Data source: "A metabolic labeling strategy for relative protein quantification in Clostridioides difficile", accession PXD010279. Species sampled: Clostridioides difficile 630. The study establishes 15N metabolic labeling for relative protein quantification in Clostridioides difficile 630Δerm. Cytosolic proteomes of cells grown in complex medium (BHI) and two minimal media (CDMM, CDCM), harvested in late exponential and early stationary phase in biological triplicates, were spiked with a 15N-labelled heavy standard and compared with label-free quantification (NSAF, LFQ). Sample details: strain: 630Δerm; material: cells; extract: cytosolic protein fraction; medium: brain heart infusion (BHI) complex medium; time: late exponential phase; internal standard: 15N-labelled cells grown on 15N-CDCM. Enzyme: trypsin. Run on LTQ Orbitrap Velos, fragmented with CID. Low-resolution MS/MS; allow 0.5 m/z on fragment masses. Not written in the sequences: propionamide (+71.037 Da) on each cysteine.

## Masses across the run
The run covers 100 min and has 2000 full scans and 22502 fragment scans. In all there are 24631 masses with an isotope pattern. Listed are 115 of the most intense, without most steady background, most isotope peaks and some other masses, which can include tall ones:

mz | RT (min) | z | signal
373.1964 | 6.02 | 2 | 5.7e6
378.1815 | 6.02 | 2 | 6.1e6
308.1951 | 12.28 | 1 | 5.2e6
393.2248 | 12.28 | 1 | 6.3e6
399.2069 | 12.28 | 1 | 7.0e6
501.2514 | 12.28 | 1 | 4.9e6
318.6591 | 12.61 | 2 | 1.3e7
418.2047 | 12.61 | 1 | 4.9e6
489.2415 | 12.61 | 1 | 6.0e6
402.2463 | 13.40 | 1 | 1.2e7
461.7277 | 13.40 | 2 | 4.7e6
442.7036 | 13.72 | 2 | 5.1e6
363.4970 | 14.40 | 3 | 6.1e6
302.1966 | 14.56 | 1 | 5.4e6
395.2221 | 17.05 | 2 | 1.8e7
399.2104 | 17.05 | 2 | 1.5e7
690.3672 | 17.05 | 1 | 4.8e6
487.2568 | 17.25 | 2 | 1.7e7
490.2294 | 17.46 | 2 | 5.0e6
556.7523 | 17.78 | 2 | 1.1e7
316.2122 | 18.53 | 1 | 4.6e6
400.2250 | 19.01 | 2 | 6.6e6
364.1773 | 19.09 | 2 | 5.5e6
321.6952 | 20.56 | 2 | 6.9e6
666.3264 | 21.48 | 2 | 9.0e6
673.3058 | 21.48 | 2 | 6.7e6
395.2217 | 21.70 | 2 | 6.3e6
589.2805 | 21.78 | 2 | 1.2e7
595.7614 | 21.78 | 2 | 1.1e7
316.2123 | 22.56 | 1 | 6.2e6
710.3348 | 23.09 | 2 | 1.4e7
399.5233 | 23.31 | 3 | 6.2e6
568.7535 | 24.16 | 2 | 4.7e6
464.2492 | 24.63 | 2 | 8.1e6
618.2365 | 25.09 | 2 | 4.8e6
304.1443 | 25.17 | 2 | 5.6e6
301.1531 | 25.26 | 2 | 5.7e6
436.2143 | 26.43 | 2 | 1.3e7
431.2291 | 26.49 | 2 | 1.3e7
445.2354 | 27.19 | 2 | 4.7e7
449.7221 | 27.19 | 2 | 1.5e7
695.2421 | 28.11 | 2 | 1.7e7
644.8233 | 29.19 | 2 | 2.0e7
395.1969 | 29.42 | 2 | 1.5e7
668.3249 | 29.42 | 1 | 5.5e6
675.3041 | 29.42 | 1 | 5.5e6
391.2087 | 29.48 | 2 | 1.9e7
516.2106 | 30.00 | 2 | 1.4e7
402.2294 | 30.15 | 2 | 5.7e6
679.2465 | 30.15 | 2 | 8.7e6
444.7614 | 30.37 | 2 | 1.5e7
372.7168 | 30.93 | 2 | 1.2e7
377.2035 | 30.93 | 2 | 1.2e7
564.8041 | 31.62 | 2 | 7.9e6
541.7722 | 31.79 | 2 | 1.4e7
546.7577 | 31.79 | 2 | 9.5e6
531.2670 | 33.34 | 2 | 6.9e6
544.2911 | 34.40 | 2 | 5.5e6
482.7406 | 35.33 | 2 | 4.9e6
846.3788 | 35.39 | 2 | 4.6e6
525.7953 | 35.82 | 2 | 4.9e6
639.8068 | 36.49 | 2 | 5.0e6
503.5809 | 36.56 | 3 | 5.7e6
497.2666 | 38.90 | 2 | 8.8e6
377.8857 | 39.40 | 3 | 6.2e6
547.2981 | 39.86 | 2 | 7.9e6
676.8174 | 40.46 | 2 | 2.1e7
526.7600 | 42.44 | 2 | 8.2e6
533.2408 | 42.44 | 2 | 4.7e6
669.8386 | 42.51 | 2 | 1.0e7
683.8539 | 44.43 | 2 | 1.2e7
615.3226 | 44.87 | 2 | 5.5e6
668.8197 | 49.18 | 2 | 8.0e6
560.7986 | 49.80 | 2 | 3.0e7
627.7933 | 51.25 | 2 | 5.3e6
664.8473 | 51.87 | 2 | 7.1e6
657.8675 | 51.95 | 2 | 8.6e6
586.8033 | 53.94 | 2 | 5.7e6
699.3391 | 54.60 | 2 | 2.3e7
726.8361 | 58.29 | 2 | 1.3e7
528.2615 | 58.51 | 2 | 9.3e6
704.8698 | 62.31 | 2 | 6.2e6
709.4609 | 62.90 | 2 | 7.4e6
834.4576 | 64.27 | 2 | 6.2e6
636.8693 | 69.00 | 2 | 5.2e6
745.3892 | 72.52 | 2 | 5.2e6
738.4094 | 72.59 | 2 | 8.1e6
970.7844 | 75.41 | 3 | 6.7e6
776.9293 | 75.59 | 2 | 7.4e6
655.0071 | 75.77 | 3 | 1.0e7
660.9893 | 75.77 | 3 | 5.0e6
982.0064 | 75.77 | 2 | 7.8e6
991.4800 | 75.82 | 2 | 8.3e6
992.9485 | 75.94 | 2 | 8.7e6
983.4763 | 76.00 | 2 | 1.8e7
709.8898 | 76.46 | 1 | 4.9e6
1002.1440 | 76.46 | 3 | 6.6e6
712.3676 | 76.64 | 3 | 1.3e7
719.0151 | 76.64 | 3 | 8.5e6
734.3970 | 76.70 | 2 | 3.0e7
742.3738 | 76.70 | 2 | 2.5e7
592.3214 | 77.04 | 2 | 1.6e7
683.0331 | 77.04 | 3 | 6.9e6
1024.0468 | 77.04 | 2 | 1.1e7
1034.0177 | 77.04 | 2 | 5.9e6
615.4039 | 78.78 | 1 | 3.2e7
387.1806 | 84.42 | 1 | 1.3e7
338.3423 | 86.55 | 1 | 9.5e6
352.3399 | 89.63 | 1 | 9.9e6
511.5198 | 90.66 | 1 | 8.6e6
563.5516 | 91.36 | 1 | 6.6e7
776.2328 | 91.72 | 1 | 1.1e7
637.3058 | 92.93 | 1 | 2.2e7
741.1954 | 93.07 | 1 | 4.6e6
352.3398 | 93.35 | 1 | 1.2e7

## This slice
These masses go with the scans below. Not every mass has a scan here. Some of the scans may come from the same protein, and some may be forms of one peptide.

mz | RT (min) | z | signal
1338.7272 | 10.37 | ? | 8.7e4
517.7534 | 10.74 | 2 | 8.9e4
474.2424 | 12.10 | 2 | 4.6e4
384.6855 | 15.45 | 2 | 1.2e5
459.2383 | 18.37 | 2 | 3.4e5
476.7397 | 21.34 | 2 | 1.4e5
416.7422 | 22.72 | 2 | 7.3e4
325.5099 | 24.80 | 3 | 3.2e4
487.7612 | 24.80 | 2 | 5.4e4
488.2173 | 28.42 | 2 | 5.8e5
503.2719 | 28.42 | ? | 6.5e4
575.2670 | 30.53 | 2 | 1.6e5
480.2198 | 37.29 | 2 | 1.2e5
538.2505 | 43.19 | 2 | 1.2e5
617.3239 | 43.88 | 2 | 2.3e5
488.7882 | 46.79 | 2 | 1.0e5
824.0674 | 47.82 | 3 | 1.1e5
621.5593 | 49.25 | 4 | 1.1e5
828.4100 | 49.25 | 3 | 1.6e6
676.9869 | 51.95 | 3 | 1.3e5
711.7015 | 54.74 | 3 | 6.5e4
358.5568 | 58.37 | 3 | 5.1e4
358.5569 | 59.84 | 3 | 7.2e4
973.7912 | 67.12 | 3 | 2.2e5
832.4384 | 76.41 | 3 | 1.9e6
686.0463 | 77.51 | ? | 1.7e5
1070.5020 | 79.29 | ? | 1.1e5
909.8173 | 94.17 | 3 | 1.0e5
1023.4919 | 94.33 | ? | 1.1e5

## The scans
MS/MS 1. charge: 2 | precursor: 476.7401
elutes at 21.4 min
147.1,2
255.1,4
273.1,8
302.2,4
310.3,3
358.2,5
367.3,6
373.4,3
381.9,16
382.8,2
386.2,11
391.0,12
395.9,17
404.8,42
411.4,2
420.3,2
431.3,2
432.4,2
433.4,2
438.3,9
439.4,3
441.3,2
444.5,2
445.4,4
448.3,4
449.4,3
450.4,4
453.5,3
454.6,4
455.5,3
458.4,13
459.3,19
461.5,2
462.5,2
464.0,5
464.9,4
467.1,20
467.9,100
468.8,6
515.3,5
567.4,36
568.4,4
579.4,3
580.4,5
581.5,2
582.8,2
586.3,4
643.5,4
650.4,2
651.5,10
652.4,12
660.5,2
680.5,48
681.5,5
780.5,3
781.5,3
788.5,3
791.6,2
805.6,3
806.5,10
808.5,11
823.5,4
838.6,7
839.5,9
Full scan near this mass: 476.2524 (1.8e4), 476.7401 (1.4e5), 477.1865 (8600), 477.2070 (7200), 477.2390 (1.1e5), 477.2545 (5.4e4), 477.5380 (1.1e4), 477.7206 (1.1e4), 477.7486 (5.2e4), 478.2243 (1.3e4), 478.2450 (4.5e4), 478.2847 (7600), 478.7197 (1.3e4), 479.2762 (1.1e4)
Proposed peptides:
1. GSQIEAGYK (firm, 99%)
Source protein: Phenylalanine--tRNA ligase beta subunit (pheT, Q189P6)
Fragment matches: y(1) 147.1; y(2) 310.3; y(3) 367.3; y(4) 438.3; y(5) 567.4; y(6) 680.5; y(7) 808.5; y(7)²⁺ 404.8; y(8)²⁺ 448.3; b(3) 273.1; b(4) 386.2; b(5) 515.3; b(6) 586.3; b(7) 643.5; b(8) 806.5; y(4)-H2O 420.3; y(7)-H2O²⁺ 395.9; b(3)-H2O 255.1; b(8)-H2O 788.5; a(4) 358.2; parent-H2O²⁺ 467.9; y(4) iso1 439.4; y(6) iso1 681.5

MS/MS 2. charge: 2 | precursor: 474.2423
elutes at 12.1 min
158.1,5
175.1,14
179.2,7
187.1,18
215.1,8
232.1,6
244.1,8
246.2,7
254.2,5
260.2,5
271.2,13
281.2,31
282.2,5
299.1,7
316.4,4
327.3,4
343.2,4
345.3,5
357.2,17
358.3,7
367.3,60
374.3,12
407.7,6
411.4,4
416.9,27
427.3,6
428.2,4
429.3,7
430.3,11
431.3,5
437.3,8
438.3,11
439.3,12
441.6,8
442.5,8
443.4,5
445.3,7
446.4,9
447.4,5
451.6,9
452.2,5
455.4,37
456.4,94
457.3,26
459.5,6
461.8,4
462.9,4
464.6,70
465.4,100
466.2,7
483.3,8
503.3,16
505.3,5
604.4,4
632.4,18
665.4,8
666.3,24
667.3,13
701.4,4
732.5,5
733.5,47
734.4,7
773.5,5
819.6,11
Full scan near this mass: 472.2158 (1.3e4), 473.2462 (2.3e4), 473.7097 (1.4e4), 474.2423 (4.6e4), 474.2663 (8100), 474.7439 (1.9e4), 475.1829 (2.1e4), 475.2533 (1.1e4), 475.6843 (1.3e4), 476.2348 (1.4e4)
Proposed peptides:
1. DVTEEKAR (firm, 99%)
Source protein: Serine--tRNA ligase (serS1, Q18C97)
Fragment matches: y(1) 175.1; y(2) 246.2; y(3) 374.3; y(4) 503.3; y(5) 632.4; y(6) 733.5; y(6)²⁺ 367.3; y(7)²⁺ 416.9; b(2) 215.1; b(4) 445.3; b(7) 773.5; y(3)-NH3 357.2; b(4)-H2O 427.3; a(2) 187.1; parent-H2O²⁺ 465.4; y(6) iso1 734.4

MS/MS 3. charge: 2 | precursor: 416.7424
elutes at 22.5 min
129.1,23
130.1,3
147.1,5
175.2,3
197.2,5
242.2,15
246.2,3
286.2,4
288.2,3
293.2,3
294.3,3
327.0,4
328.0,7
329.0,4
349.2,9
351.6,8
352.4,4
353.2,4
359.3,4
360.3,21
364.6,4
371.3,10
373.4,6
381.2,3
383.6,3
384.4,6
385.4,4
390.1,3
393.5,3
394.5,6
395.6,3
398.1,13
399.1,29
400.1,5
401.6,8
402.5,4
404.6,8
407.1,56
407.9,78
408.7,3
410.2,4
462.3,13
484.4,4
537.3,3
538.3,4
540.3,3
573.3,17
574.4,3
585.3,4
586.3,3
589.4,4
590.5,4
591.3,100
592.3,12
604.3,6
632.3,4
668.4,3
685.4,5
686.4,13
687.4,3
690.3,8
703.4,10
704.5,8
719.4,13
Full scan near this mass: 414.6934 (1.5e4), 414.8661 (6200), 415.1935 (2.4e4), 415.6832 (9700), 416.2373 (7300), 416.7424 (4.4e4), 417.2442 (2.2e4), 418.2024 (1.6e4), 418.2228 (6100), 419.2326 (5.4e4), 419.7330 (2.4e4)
Proposed peptides:
1. LKELSDK (good, 95%)
Source protein: Serine--tRNA ligase (serS1, Q18C97)
Fragment matches: y(1) 147.1; y(3) 349.2; y(4) 462.3; y(5) 591.3; y(6) 719.4; y(6)²⁺ 360.3; b(2) 242.2; b(3) 371.3; b(4) 484.4; b(6) 686.4; y(1)-H2O 129.1; y(5)-H2O 573.3; b(3)-H2O 353.2; b(6)-H2O 668.4; parent-H2O²⁺ 407.9; y(5) iso1 592.3; b(6) iso1 687.4

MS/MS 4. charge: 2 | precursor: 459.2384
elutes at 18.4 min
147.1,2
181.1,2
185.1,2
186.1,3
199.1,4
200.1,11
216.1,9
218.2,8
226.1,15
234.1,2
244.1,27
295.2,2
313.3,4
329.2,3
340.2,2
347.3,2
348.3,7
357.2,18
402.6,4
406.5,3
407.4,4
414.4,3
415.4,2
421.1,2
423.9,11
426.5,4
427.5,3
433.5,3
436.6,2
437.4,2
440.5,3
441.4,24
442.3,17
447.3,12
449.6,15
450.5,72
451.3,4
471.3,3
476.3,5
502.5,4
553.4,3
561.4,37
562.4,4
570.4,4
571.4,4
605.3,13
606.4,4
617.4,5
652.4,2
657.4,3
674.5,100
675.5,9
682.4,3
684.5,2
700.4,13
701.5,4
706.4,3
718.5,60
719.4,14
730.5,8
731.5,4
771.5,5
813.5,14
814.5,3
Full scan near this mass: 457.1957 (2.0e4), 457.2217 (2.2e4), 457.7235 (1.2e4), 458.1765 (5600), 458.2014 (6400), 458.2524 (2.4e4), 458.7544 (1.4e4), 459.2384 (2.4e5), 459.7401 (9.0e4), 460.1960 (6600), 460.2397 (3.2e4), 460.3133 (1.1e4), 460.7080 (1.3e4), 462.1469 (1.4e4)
Proposed peptides:
1. NELNVNSK (firm, 99%)
Source protein: Serine--tRNA ligase (serS1, Q18C97)
Fragment matches: y(1) 147.1; y(2) 234.1; y(3) 348.3; y(4) 447.3; y(5) 561.4; y(6) 674.5; b(2) 244.1; b(3) 357.2; b(4) 471.3; b(5) 570.4; b(6) 684.5; b(7) 771.5; y(6)-NH3 657.4; b(2)-H2O 226.1; b(3)-NH3 340.2; b(5)-NH3 553.4; a(2) 216.1; a(3) 329.2; parent-H2O²⁺ 450.5; y(5) iso1 562.4; y(6) iso1 675.5

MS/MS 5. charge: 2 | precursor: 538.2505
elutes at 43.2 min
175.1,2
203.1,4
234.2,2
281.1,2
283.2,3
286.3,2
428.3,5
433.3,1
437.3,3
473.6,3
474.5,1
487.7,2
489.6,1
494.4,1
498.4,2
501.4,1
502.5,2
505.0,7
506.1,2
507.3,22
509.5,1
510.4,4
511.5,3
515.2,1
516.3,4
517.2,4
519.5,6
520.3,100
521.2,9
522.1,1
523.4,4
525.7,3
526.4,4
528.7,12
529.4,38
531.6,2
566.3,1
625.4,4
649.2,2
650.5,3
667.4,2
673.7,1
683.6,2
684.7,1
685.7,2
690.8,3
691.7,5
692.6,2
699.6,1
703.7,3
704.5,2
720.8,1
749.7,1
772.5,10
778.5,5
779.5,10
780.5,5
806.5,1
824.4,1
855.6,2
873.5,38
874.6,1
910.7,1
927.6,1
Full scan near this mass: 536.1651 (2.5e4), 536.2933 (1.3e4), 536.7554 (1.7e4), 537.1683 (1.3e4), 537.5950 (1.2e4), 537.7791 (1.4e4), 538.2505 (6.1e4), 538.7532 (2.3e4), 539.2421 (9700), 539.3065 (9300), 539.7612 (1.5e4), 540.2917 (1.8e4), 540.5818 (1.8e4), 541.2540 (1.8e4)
Proposed peptides:
1. TTTFDFESK (firm, 99%)
Source protein: a variant or close relative of Serine--tRNA ligase (serS1, Q18C97)
Fragment matches: y(4) 510.4; y(5) 625.4; y(6) 772.5; y(7) 873.5; y(7)²⁺ 437.3; b(2) 203.1; b(3)-H2O 286.3; a(2) 175.1; parent-H2O²⁺ 529.4; y(7) iso1 874.6

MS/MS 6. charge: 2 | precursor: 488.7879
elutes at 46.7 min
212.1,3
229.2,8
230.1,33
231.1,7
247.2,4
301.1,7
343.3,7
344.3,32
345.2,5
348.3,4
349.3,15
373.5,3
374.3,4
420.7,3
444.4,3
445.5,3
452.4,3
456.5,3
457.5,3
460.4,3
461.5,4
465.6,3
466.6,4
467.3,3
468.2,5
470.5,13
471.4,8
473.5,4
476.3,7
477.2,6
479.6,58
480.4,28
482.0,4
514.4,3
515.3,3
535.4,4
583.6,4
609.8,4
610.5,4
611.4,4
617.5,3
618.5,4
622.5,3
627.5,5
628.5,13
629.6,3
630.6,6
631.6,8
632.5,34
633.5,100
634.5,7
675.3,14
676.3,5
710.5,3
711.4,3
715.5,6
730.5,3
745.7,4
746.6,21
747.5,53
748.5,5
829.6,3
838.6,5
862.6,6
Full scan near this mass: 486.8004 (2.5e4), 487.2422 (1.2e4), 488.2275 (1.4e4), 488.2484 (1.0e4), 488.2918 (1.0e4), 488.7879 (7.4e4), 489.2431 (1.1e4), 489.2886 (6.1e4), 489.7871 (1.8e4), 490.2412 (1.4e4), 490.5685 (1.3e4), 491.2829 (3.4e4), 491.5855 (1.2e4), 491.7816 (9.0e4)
Proposed peptides: unassigned

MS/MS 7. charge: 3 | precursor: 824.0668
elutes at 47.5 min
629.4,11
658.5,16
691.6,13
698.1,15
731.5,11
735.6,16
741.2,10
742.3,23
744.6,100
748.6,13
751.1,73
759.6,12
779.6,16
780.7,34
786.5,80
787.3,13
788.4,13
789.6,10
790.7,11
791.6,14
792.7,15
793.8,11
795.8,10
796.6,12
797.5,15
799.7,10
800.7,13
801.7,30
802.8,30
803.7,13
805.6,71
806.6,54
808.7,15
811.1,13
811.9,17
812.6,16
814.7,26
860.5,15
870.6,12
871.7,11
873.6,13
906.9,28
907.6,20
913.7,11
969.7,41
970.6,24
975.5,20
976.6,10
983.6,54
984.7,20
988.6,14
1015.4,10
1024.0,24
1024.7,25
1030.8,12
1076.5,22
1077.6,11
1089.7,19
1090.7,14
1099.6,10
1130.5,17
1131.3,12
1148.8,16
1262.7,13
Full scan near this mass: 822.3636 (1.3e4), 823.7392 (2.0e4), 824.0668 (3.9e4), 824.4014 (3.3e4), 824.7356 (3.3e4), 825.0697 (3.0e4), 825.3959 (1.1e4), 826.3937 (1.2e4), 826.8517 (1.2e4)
Proposed peptides:
1. IPNVPHPEVPQGETDEDNVEVR (firm, 99%)
Source protein: a variant or close relative of Serine--tRNA ligase (serS1, Q18C97)
Fragment matches: y(6) 731.5; y(7) 860.5; y(9) 1076.5; y(11) 1262.7; y(13)²⁺ 744.6; y(16)²⁺ 906.9; y(18)²⁺ 1024.0; y(20)²⁺ 1130.5; y(21)³⁺ 786.5; b(6) 658.5; b(9) 983.6; b(13)²⁺ 698.1; b(14)²⁺ 748.6; b(16)²⁺ 870.6; b(21)²⁺ 1148.8; y(8) or y(17)²⁺ 975.5; b(9) iso1 984.7; y(9) iso1 1077.6

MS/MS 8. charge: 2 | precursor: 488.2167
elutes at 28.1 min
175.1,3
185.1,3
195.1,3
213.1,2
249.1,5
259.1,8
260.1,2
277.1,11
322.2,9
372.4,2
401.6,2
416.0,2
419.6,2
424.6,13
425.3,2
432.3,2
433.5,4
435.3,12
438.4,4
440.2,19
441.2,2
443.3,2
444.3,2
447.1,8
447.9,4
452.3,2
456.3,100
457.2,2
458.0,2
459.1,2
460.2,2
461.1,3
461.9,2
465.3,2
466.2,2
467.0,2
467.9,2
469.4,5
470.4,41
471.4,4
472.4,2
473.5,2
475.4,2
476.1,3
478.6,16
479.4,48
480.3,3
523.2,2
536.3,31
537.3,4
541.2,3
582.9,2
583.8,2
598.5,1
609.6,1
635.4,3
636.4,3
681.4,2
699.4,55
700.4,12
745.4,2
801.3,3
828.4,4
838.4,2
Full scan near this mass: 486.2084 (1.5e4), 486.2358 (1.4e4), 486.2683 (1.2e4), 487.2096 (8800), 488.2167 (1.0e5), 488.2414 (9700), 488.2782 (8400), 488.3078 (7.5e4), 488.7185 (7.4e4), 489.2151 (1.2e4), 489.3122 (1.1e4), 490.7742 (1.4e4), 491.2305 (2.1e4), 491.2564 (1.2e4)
Proposed peptides:
1. M[+15.9949]EYTLM[+15.9949]R (firm, 99%)
Source protein: Serine--tRNA ligase (serS1, Q18C97)
Fragment matches: y(1) 175.1; y(2) 322.2; y(3) 435.3; y(4) 536.3; y(5) 699.4; y(6) 828.4; b(2) 277.1; b(3) 440.2; b(4) 541.2; b(6) 801.3; y(5)-H2O 681.4; b(2)-H2O 259.1; b(5)-H2O 636.4; a(2) 249.1; parent-H2O²⁺ 479.4; b(3) iso1 441.2; y(4) iso1 537.3; y(5) iso1 700.4

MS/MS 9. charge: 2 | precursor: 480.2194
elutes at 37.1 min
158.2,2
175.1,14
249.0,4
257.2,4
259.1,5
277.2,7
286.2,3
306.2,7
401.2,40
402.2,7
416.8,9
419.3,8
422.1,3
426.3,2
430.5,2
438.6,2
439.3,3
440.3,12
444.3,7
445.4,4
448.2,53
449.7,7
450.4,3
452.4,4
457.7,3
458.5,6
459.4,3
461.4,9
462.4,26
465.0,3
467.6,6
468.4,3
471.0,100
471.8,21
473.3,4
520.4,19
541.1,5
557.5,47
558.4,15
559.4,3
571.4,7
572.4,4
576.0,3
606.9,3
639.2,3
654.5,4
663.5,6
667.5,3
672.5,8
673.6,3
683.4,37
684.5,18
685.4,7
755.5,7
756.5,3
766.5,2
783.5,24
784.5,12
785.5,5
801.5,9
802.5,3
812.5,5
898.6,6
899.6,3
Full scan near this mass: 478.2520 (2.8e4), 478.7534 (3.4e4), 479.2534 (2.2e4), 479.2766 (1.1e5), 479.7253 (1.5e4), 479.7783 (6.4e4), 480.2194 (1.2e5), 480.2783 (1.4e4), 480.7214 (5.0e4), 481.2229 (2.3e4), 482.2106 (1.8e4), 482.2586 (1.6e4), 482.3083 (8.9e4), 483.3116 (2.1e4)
Relative to scan 8, the neutral mass is about 15.99 Da lighter. Shared peaks include scan 8's b(2), b(3) and y(1). Shifted by that mass: that scan's y(2) to 306.2, y(3) to 419.3, y(4) to 520.4, y(5) to 683.4, y(6) to 812.5.
Proposed peptides:
1. M[+15.9949]EYTLMR (firm, 99%)
Source protein: Serine--tRNA ligase (serS1, Q18C97)
Fragment matches: y(1) 175.1; y(2) 306.2; y(3) 419.3; y(4) 520.4; y(5) 683.4; y(6) 812.5; b(2) 277.2; b(3) 440.3; b(5) 654.5; y(1)-NH3 158.2; y(3)-H2O 401.2; b(2)-H2O 259.1; parent-H2O²⁺ 471.0; y(5) iso1 684.5

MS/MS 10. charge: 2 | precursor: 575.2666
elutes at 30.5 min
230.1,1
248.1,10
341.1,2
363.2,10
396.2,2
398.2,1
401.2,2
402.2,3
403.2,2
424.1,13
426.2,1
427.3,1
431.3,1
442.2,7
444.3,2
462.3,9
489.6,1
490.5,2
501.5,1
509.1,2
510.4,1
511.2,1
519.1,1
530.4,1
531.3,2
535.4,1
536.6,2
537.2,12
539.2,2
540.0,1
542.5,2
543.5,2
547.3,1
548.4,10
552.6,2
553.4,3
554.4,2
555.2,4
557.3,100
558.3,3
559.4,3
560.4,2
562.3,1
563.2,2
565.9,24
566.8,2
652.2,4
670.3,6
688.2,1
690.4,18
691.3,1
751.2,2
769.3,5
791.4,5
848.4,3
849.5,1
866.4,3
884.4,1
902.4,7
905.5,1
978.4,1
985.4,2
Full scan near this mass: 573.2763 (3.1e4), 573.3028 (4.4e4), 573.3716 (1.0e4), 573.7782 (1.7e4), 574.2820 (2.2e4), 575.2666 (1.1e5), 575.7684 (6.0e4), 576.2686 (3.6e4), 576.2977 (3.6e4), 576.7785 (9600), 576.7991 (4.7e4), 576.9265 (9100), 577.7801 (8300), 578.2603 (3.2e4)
Proposed peptides: no reliable match

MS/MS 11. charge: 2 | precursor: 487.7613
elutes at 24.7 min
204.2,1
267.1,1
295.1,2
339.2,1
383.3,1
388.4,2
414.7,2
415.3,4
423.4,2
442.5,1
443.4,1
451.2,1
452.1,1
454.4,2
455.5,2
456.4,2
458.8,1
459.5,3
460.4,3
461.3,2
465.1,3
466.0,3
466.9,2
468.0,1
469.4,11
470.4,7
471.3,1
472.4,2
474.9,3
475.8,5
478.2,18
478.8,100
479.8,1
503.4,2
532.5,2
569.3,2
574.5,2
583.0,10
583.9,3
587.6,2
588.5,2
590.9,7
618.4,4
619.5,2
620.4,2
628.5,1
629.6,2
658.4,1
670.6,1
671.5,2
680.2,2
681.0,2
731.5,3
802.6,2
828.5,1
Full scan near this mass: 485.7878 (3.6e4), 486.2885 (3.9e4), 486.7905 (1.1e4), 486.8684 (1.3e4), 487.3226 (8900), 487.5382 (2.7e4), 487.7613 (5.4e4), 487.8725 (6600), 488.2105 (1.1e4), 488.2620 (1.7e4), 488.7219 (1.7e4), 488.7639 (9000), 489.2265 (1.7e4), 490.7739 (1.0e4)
Proposed peptides:
1. ENLDDIKK (firm, 99%)
Source protein: Serine--tRNA ligase (serS1, Q18C97)
Fragment matches: y(3) 388.4; y(4) 503.4; y(5) 618.4; y(6) 731.5; y(7)²⁺ 423.4; b(4)-H2O 454.4; b(5)-H2O 569.3; parent-H2O²⁺ 478.8

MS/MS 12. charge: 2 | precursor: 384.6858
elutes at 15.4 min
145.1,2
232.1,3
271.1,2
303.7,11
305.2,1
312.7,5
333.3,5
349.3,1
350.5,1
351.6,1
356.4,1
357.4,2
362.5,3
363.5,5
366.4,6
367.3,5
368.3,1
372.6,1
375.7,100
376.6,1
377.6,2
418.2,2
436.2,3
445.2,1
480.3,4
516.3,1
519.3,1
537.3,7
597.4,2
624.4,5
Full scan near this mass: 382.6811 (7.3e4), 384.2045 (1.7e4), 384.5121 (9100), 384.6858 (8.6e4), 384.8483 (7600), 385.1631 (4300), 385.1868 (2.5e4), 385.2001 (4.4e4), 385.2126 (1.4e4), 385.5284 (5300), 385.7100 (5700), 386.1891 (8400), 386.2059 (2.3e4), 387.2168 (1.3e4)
Proposed peptides:
1. SGSGFTGR (firm, 99%)
Source protein: Glutamine--tRNA ligase (glnS, Q188C8)
Fragment matches: y(3) 333.3; y(4) 480.3; y(6) 624.4; y(6)²⁺ 312.7; b(5) 436.2; y(6)-H2O²⁺ 303.7; b(4)-H2O 271.1; parent-H2O²⁺ 375.7

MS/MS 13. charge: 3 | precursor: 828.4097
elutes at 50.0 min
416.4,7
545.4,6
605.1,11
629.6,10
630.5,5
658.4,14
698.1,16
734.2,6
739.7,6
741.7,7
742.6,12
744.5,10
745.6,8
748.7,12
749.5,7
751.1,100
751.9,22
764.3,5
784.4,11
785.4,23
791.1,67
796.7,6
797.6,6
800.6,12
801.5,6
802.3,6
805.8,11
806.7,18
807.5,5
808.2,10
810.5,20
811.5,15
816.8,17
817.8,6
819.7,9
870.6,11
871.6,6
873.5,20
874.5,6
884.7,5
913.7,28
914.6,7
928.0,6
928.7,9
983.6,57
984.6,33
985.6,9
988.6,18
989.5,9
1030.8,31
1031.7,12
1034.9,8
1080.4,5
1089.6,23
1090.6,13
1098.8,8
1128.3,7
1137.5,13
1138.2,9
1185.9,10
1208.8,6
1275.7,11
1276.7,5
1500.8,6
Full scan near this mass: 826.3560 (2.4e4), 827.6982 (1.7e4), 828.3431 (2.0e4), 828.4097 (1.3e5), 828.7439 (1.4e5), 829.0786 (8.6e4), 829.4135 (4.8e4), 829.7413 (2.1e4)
Proposed peptides:
1. IPNVPHPEVPQGETDEDNVQIR (firm, 99%)
Source protein: Serine--tRNA ligase (serS1, Q18C97)
Fragment matches: y(3) 416.4; y(6) 744.5; y(7) 873.5; y(8) 988.6; y(9) 1089.6; y(9)²⁺ 545.4; y(11) 1275.7; y(13) 1500.8; y(13)²⁺ 751.1; y(14)²⁺ 800.6; y(16)²⁺ 913.7; y(18)²⁺ 1030.8; y(20)²⁺ 1137.5; y(21)²⁺ 1185.9; y(21)³⁺ 791.1; b(6) 658.4; b(8) 884.7; b(9) 983.6; b(11) 1208.8; b(11)²⁺ 605.1; b(13)²⁺ 698.1; b(14)²⁺ 748.7; b(15)²⁺ 805.8; b(16)²⁺ 870.6; b(17)²⁺ 928.0; b(19)²⁺ 1034.9; b(20)²⁺ 1098.8; y(5) or y(11)-H2O²⁺ 629.6; y(7) iso1 874.5; b(9) iso1 984.6; y(8) iso1 989.5; y(9) iso1 1090.6; y(11) iso1 1276.7

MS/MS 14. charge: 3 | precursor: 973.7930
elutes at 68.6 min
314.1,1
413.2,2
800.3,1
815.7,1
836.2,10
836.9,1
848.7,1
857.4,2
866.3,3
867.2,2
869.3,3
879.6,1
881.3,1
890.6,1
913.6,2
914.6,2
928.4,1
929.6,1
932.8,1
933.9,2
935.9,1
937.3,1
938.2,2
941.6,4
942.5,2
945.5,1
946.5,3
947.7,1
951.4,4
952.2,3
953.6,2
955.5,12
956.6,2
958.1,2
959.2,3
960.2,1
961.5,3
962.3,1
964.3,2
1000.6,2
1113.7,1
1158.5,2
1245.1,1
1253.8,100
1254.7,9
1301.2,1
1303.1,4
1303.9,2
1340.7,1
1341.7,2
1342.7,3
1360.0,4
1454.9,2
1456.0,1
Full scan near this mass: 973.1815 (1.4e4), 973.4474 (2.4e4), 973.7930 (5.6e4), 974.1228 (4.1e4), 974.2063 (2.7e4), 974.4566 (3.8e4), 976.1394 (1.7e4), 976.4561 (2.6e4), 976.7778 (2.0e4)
Proposed peptides: none found

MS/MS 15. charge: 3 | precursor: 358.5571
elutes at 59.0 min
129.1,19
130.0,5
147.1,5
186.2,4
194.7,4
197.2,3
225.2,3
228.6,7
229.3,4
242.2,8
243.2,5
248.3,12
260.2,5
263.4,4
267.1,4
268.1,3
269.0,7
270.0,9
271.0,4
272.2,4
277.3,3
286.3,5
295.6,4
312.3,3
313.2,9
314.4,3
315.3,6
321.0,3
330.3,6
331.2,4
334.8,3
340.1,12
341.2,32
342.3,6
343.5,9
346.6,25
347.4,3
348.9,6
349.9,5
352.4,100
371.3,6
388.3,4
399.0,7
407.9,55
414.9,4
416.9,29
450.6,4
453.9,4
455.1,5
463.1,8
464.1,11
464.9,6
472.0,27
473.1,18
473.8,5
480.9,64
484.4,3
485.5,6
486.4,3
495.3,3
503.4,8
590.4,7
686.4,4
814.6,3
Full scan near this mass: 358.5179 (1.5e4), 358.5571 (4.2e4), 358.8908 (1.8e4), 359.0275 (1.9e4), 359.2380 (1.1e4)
Relative to scan 3, this peptide measures about 241.18 Da heavier. The peaks in common include scan 3's b(4), b(6) and y(1). Shifted by that mass, divided by the ion's charge: scan 3's y(3) to 590.4 (y(5) here), y(6)²⁺ to 480.9 (y(8)²⁺ here).
Proposed peptides:
1. LKELSDKIK (firm, 99%)
Source protein: Serine--tRNA ligase (serS1, Q18C97)
Fragment matches: y(1) 147.1; y(2) 260.2; y(3) 388.3; y(4) 503.4; y(5) 590.4; y(6)²⁺ 352.4; y(7)²⁺ 416.9; y(8)²⁺ 480.9; b(4) 484.4; b(6) 686.4; b(7)²⁺ 407.9; b(8)²⁺ 464.1; y(1)-H2O 129.1; y(8)-H2O²⁺ 472.0

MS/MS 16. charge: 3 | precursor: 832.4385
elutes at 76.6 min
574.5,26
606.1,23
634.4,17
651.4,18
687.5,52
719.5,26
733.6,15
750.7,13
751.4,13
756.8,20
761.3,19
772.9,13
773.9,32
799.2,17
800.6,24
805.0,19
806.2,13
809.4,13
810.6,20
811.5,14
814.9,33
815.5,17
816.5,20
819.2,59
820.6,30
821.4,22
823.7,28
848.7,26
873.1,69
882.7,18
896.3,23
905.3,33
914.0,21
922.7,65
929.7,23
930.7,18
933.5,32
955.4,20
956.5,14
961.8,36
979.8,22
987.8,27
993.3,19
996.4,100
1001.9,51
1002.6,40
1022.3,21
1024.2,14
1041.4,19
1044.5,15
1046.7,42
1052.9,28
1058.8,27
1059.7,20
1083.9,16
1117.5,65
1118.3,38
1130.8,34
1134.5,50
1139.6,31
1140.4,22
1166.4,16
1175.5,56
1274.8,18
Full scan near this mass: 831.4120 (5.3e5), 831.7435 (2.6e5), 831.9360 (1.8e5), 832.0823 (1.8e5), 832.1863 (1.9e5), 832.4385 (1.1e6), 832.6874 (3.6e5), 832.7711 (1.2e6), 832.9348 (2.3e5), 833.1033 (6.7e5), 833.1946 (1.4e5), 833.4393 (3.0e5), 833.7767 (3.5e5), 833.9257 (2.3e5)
Proposed peptides:
1. EVYLFVDESKLNEEILNELAK (firm, 99%)
Source protein: Peptidase, M24 family (CD630_22610, Q185D0)
Fragment matches: y(5) 574.5; y(6) 687.5; y(7) 800.6; y(8) 929.7; y(14)²⁺ 815.5; y(15)²⁺ 873.1; y(16)²⁺ 922.7; y(17)²⁺ 996.4; y(18)²⁺ 1052.9; y(19)²⁺ 1134.5; b(6) 751.4; b(10)²⁺ 606.1; b(12)²⁺ 719.5; b(14)²⁺ 848.7; b(15)²⁺ 905.3; b(16)²⁺ 961.8; b(19)²⁺ 1139.6; b(20)²⁺ 1175.5; b(5)-H2O or y(11)-H2O²⁺ 634.4

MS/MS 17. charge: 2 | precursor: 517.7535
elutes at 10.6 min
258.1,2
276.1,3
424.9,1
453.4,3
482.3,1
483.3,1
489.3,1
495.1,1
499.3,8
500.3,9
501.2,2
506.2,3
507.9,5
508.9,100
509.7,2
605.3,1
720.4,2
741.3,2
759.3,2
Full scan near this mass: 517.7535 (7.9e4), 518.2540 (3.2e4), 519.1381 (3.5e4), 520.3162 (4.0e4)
Proposed peptides:
1. EGKDVTEEK (firm, 99%)
Source protein: Serine--tRNA ligase (serS1, Q18C97)
Fragment matches: y(2) 276.1; y(4) 506.2; y(6) 720.4; y(8)²⁺ 453.4; b(7) 759.3; b(7)-H2O 741.3; parent-H2O²⁺ 508.9

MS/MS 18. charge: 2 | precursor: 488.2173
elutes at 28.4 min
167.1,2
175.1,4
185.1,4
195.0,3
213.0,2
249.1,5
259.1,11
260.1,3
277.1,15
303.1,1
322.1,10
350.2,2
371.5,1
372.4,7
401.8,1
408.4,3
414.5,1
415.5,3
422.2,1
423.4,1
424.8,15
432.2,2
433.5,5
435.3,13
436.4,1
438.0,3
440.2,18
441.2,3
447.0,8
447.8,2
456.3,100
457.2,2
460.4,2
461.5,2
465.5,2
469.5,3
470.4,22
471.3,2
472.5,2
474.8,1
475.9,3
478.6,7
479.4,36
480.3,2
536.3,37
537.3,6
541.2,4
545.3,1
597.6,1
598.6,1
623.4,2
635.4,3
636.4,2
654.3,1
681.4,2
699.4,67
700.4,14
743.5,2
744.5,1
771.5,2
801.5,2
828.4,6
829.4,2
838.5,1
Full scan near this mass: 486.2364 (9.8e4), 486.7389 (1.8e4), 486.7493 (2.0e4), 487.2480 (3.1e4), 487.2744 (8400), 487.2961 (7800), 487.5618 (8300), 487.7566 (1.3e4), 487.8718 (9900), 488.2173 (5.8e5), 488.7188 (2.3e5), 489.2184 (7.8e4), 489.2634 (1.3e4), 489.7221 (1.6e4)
The same precursor as scan 8 and at about the same time. Shared peaks include that scan's b(4), b(6), y(1), y(2), y(3), y(4), y(5) and y(6).
Proposed peptides:
1. M[+15.9949]EYTLM[+15.9949]R (firm, 99%)
Source protein: Serine--tRNA ligase (serS1, Q18C97)
Fragment matches: y(1) 175.1; y(2) 322.1; y(3) 435.3; y(4) 536.3; y(5) 699.4; y(6) 828.4; b(2) 277.1; b(3) 440.2; b(4) 541.2; b(6) 801.5; b(2)-H2O 259.1; a(2) 249.1; parent-H2O²⁺ 479.4; y(3) iso1 436.4; b(3) iso1 441.2; y(4) iso1 537.3; y(5) iso1 700.4; y(6) iso1 829.4

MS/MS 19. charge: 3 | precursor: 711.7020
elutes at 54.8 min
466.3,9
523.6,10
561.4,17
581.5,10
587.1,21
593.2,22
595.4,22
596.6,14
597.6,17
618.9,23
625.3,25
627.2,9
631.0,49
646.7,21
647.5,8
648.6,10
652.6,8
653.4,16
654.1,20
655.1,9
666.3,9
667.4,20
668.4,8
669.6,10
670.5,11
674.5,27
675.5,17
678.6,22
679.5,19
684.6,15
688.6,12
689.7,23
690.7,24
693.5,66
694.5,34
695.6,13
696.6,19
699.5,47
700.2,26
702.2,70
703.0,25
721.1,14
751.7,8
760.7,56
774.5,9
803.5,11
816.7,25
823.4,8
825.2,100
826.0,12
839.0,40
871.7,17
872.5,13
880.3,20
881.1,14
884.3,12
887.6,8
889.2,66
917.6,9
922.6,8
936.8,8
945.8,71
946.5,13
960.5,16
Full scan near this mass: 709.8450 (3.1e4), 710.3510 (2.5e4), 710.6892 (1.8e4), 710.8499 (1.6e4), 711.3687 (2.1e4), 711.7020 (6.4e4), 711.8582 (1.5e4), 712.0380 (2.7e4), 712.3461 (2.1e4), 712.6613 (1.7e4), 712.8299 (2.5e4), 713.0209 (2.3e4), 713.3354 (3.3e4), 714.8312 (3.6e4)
Proposed peptides:
1. EILQEVEVM[+15.9949]KNELNVNSK via the M+1 peak (firm, 98%)
Source protein: Serine--tRNA ligase (serS1, Q18C97)
Fragment matches: y(5) 561.4; y(6) 674.5; y(7) 803.5; y(8) 917.6; y(9)²⁺ 523.6; y(11)²⁺ 646.7; y(13)²⁺ 760.7; y(14)²⁺ 825.2; y(15)²⁺ 889.2; y(16)²⁺ 945.8; y(16)³⁺ 631.0; b(4)-H2O 466.3; b(7)-H2O 823.4

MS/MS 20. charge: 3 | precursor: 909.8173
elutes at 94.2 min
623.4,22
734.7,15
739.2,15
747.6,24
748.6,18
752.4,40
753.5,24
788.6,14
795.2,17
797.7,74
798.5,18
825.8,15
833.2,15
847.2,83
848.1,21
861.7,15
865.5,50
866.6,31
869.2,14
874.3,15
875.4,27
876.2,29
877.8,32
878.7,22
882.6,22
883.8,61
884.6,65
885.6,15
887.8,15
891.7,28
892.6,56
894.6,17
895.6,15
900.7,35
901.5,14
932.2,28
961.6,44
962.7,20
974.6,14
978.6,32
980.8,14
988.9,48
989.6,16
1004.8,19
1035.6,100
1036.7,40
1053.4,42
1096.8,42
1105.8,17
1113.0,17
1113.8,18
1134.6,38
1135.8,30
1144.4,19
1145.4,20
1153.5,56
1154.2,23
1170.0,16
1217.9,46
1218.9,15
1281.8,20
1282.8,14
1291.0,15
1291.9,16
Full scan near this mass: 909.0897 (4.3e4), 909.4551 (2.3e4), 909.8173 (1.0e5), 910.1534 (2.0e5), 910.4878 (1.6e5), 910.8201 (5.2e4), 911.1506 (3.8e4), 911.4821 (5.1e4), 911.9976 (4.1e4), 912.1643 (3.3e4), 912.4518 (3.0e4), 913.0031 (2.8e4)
Proposed peptides:
1. INHLLGVDVPMEQFVGILESLEFK (firm, 99%)
Source protein: Phenylalanine--tRNA ligase beta subunit (pheT, Q189P6)
Fragment matches: y(5) 623.4; y(6) 752.4; y(7) 865.5; y(8) 978.6; y(9) 1035.6; y(10) 1134.6; y(11) 1281.8; y(15)²⁺ 883.8; b(9) 961.6; b(14)²⁺ 797.7; b(15)²⁺ 847.2; b(17)²⁺ 932.2; b(18)²⁺ 988.9; b(19)²⁺ 1053.4; b(20)²⁺ 1096.8; b(21)²⁺ 1153.5; b(22)²⁺ 1217.9; b(14)-H2O²⁺ 788.6; y(6) iso1 753.5; y(7) iso1 866.6; b(9) iso1 962.7; y(9) iso1 1036.7; y(10) iso1 1135.8; y(11) iso1 1282.8

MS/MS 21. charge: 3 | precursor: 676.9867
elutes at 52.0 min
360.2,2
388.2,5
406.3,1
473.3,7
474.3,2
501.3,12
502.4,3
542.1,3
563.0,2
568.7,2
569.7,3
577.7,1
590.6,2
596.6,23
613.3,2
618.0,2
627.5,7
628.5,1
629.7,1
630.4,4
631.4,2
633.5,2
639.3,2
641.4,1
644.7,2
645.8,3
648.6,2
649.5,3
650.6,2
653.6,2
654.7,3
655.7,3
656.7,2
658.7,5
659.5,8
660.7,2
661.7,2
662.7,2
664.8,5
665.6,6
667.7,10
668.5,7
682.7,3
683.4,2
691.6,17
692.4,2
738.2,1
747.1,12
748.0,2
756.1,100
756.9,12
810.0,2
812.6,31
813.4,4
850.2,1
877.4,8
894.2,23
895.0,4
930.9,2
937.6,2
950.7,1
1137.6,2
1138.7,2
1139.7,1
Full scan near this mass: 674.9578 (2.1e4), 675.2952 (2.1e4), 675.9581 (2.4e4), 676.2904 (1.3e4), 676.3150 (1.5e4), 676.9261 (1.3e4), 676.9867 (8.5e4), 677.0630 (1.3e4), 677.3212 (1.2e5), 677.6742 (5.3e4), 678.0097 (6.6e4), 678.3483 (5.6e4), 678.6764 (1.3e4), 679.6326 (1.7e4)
Proposed peptides:
1. ELYIEQDDFM[+15.9949]EEPVKK (good, 90%)
Source protein: Glutamine--tRNA ligase (glnS, Q188C8)
Fragment matches: y(10)²⁺ 627.5; y(11)²⁺ 691.6; y(12)²⁺ 756.1; y(13)²⁺ 812.6; y(14)²⁺ 894.2; y(14)³⁺ 596.6; y(12)-H2O²⁺ 747.1; b(3)-H2O 388.2; b(4)-H2O 501.3; b(5)-H2O 630.4; b(4)-H2O iso1 502.4; b(5)-H2O iso1 631.4

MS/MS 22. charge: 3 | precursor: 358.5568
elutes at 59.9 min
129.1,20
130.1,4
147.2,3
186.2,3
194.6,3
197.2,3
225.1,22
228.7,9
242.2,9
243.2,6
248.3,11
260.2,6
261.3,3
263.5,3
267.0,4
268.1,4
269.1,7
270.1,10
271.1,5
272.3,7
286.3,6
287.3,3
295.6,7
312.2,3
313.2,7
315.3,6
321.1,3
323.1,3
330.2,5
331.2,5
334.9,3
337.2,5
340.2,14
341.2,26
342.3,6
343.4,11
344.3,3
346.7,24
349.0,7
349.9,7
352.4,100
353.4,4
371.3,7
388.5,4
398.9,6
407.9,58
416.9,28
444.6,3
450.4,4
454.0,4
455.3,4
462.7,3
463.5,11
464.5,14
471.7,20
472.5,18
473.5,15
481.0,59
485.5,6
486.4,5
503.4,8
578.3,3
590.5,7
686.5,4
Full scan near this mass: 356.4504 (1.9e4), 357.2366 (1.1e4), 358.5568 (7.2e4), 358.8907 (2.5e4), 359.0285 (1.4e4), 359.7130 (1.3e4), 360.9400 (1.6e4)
Same precursor as scan 15. Shared peaks include that scan's y(1), y(2), y(3), y(4), y(5), y(6)²⁺, y(7)²⁺ and y(8)²⁺.
Proposed peptides:
1. LKELSDKIK (firm, 99%)
Source protein: Serine--tRNA ligase (serS1, Q18C97)
Fragment matches: y(1) 147.2; y(2) 260.2; y(3) 388.5; y(4) 503.4; y(5) 590.5; y(6)²⁺ 352.4; y(7)²⁺ 416.9; y(8)²⁺ 481.0; b(2) 242.2; b(6) 686.5; b(7)²⁺ 407.9; b(8)²⁺ 464.5; y(1)-H2O 129.1; b(2)-NH3 225.1; a(3) or y(6)-H2O²⁺ 343.4

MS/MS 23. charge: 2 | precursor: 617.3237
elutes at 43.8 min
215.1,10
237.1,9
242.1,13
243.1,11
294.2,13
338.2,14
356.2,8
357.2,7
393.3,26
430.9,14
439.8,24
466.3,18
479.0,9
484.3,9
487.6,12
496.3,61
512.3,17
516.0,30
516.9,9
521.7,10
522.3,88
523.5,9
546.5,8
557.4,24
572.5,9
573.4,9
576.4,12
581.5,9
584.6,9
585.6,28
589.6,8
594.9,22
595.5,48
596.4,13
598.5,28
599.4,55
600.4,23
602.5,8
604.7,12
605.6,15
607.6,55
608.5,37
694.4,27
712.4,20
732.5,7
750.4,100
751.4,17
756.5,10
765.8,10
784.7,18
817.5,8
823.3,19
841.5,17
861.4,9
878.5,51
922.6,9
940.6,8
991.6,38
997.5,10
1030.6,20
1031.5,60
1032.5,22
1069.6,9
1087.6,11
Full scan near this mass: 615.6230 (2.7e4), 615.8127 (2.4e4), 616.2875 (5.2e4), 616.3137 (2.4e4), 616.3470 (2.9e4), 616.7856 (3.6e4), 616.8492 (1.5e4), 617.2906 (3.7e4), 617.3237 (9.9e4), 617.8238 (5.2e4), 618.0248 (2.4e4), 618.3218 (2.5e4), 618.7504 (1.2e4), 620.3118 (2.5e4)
Proposed peptides:
1. EILQEVEVM[+15.9949]K (firm, 99%)
Source protein: Serine--tRNA ligase (serS1, Q18C97)
Fragment matches: y(2) 294.2; y(3) 393.3; y(4) 522.3; y(6) 750.4; y(7) 878.5; y(7)²⁺ 439.8; y(8) 991.6; y(8)²⁺ 496.3; b(2) 243.1; b(3) 356.2; b(4) 484.3; b(6) 712.4; b(7) 841.5; b(8) 940.6; b(9) 1087.6; y(6)-H2O 732.5; y(7)-NH3 861.4; b(3)-H2O 338.2; b(4)-H2O 466.3; b(6)-H2O 694.4; b(8)-H2O 922.6; b(9)-H2O 1069.6; a(2) 215.1; y(4) iso1 523.5; y(6) iso1 751.4

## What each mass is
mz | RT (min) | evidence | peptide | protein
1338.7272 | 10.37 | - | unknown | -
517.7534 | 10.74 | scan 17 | EGKDVTEEK | serS1
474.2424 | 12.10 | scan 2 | DVTEEKAR | serS1
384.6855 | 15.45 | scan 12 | SGSGFTGR | glnS
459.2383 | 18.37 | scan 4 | NELNVNSK | serS1
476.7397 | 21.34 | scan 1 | GSQIEAGYK | pheT
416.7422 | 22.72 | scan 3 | LKELSDK | serS1
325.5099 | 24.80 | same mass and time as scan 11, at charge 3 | ENLDDIKK | serS1
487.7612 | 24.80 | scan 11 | ENLDDIKK | serS1
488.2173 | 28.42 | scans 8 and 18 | M[+15.9949]EYTLM[+15.9949]R | serS1
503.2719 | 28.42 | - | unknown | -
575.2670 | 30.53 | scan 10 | unknown | -
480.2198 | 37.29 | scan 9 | M[+15.9949]EYTLMR | serS1
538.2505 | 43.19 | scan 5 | TTTFDFESK | a variant or close relative of serS1
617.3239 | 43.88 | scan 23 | EILQEVEVM[+15.9949]K | serS1
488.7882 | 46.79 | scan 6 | unknown | -
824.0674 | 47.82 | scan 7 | IPNVPHPEVPQGETDEDNVEVR | a variant or close relative of serS1
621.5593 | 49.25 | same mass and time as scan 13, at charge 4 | IPNVPHPEVPQGETDEDNVQIR | serS1
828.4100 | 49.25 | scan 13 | IPNVPHPEVPQGETDEDNVQIR | serS1
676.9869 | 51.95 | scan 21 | ELYIEQDDFM[+15.9949]EEPVKK | glnS
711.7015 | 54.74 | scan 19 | EILQEVEVM[+15.9949]KNELNVNSK via the M+1 peak | serS1
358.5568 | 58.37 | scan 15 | LKELSDKIK | serS1
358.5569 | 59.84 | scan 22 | LKELSDKIK | serS1
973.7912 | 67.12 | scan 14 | unknown | -
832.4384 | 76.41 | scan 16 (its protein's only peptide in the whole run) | EVYLFVDESKLNEEILNELAK | Peptidase, M24 family (Q185D0) (rests on one peptide)
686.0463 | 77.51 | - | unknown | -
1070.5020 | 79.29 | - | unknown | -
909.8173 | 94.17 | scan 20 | INHLLGVDVPMEQFVGILESLEFK | pheT
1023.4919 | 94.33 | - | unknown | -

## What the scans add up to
- Scans 1 and 20: 2 peptides of Phenylalanine--tRNA ligase beta subunit (pheT, Q189P6). These scans cover residues 419-442 and 747-755 of its 797 residues.
- Scans 2, 3, 4, 5, 7, 8, 9, 11, 13, 15, 17, 18, 19, 22 and 23: 12 peptides of Serine--tRNA ligase (serS1, Q18C97) or of its close relatives.
- Scans 12 and 21: 2 peptides of Glutamine--tRNA ligase (glnS, Q188C8). These scans cover residues 384-399 and 443-450 of its 554 residues.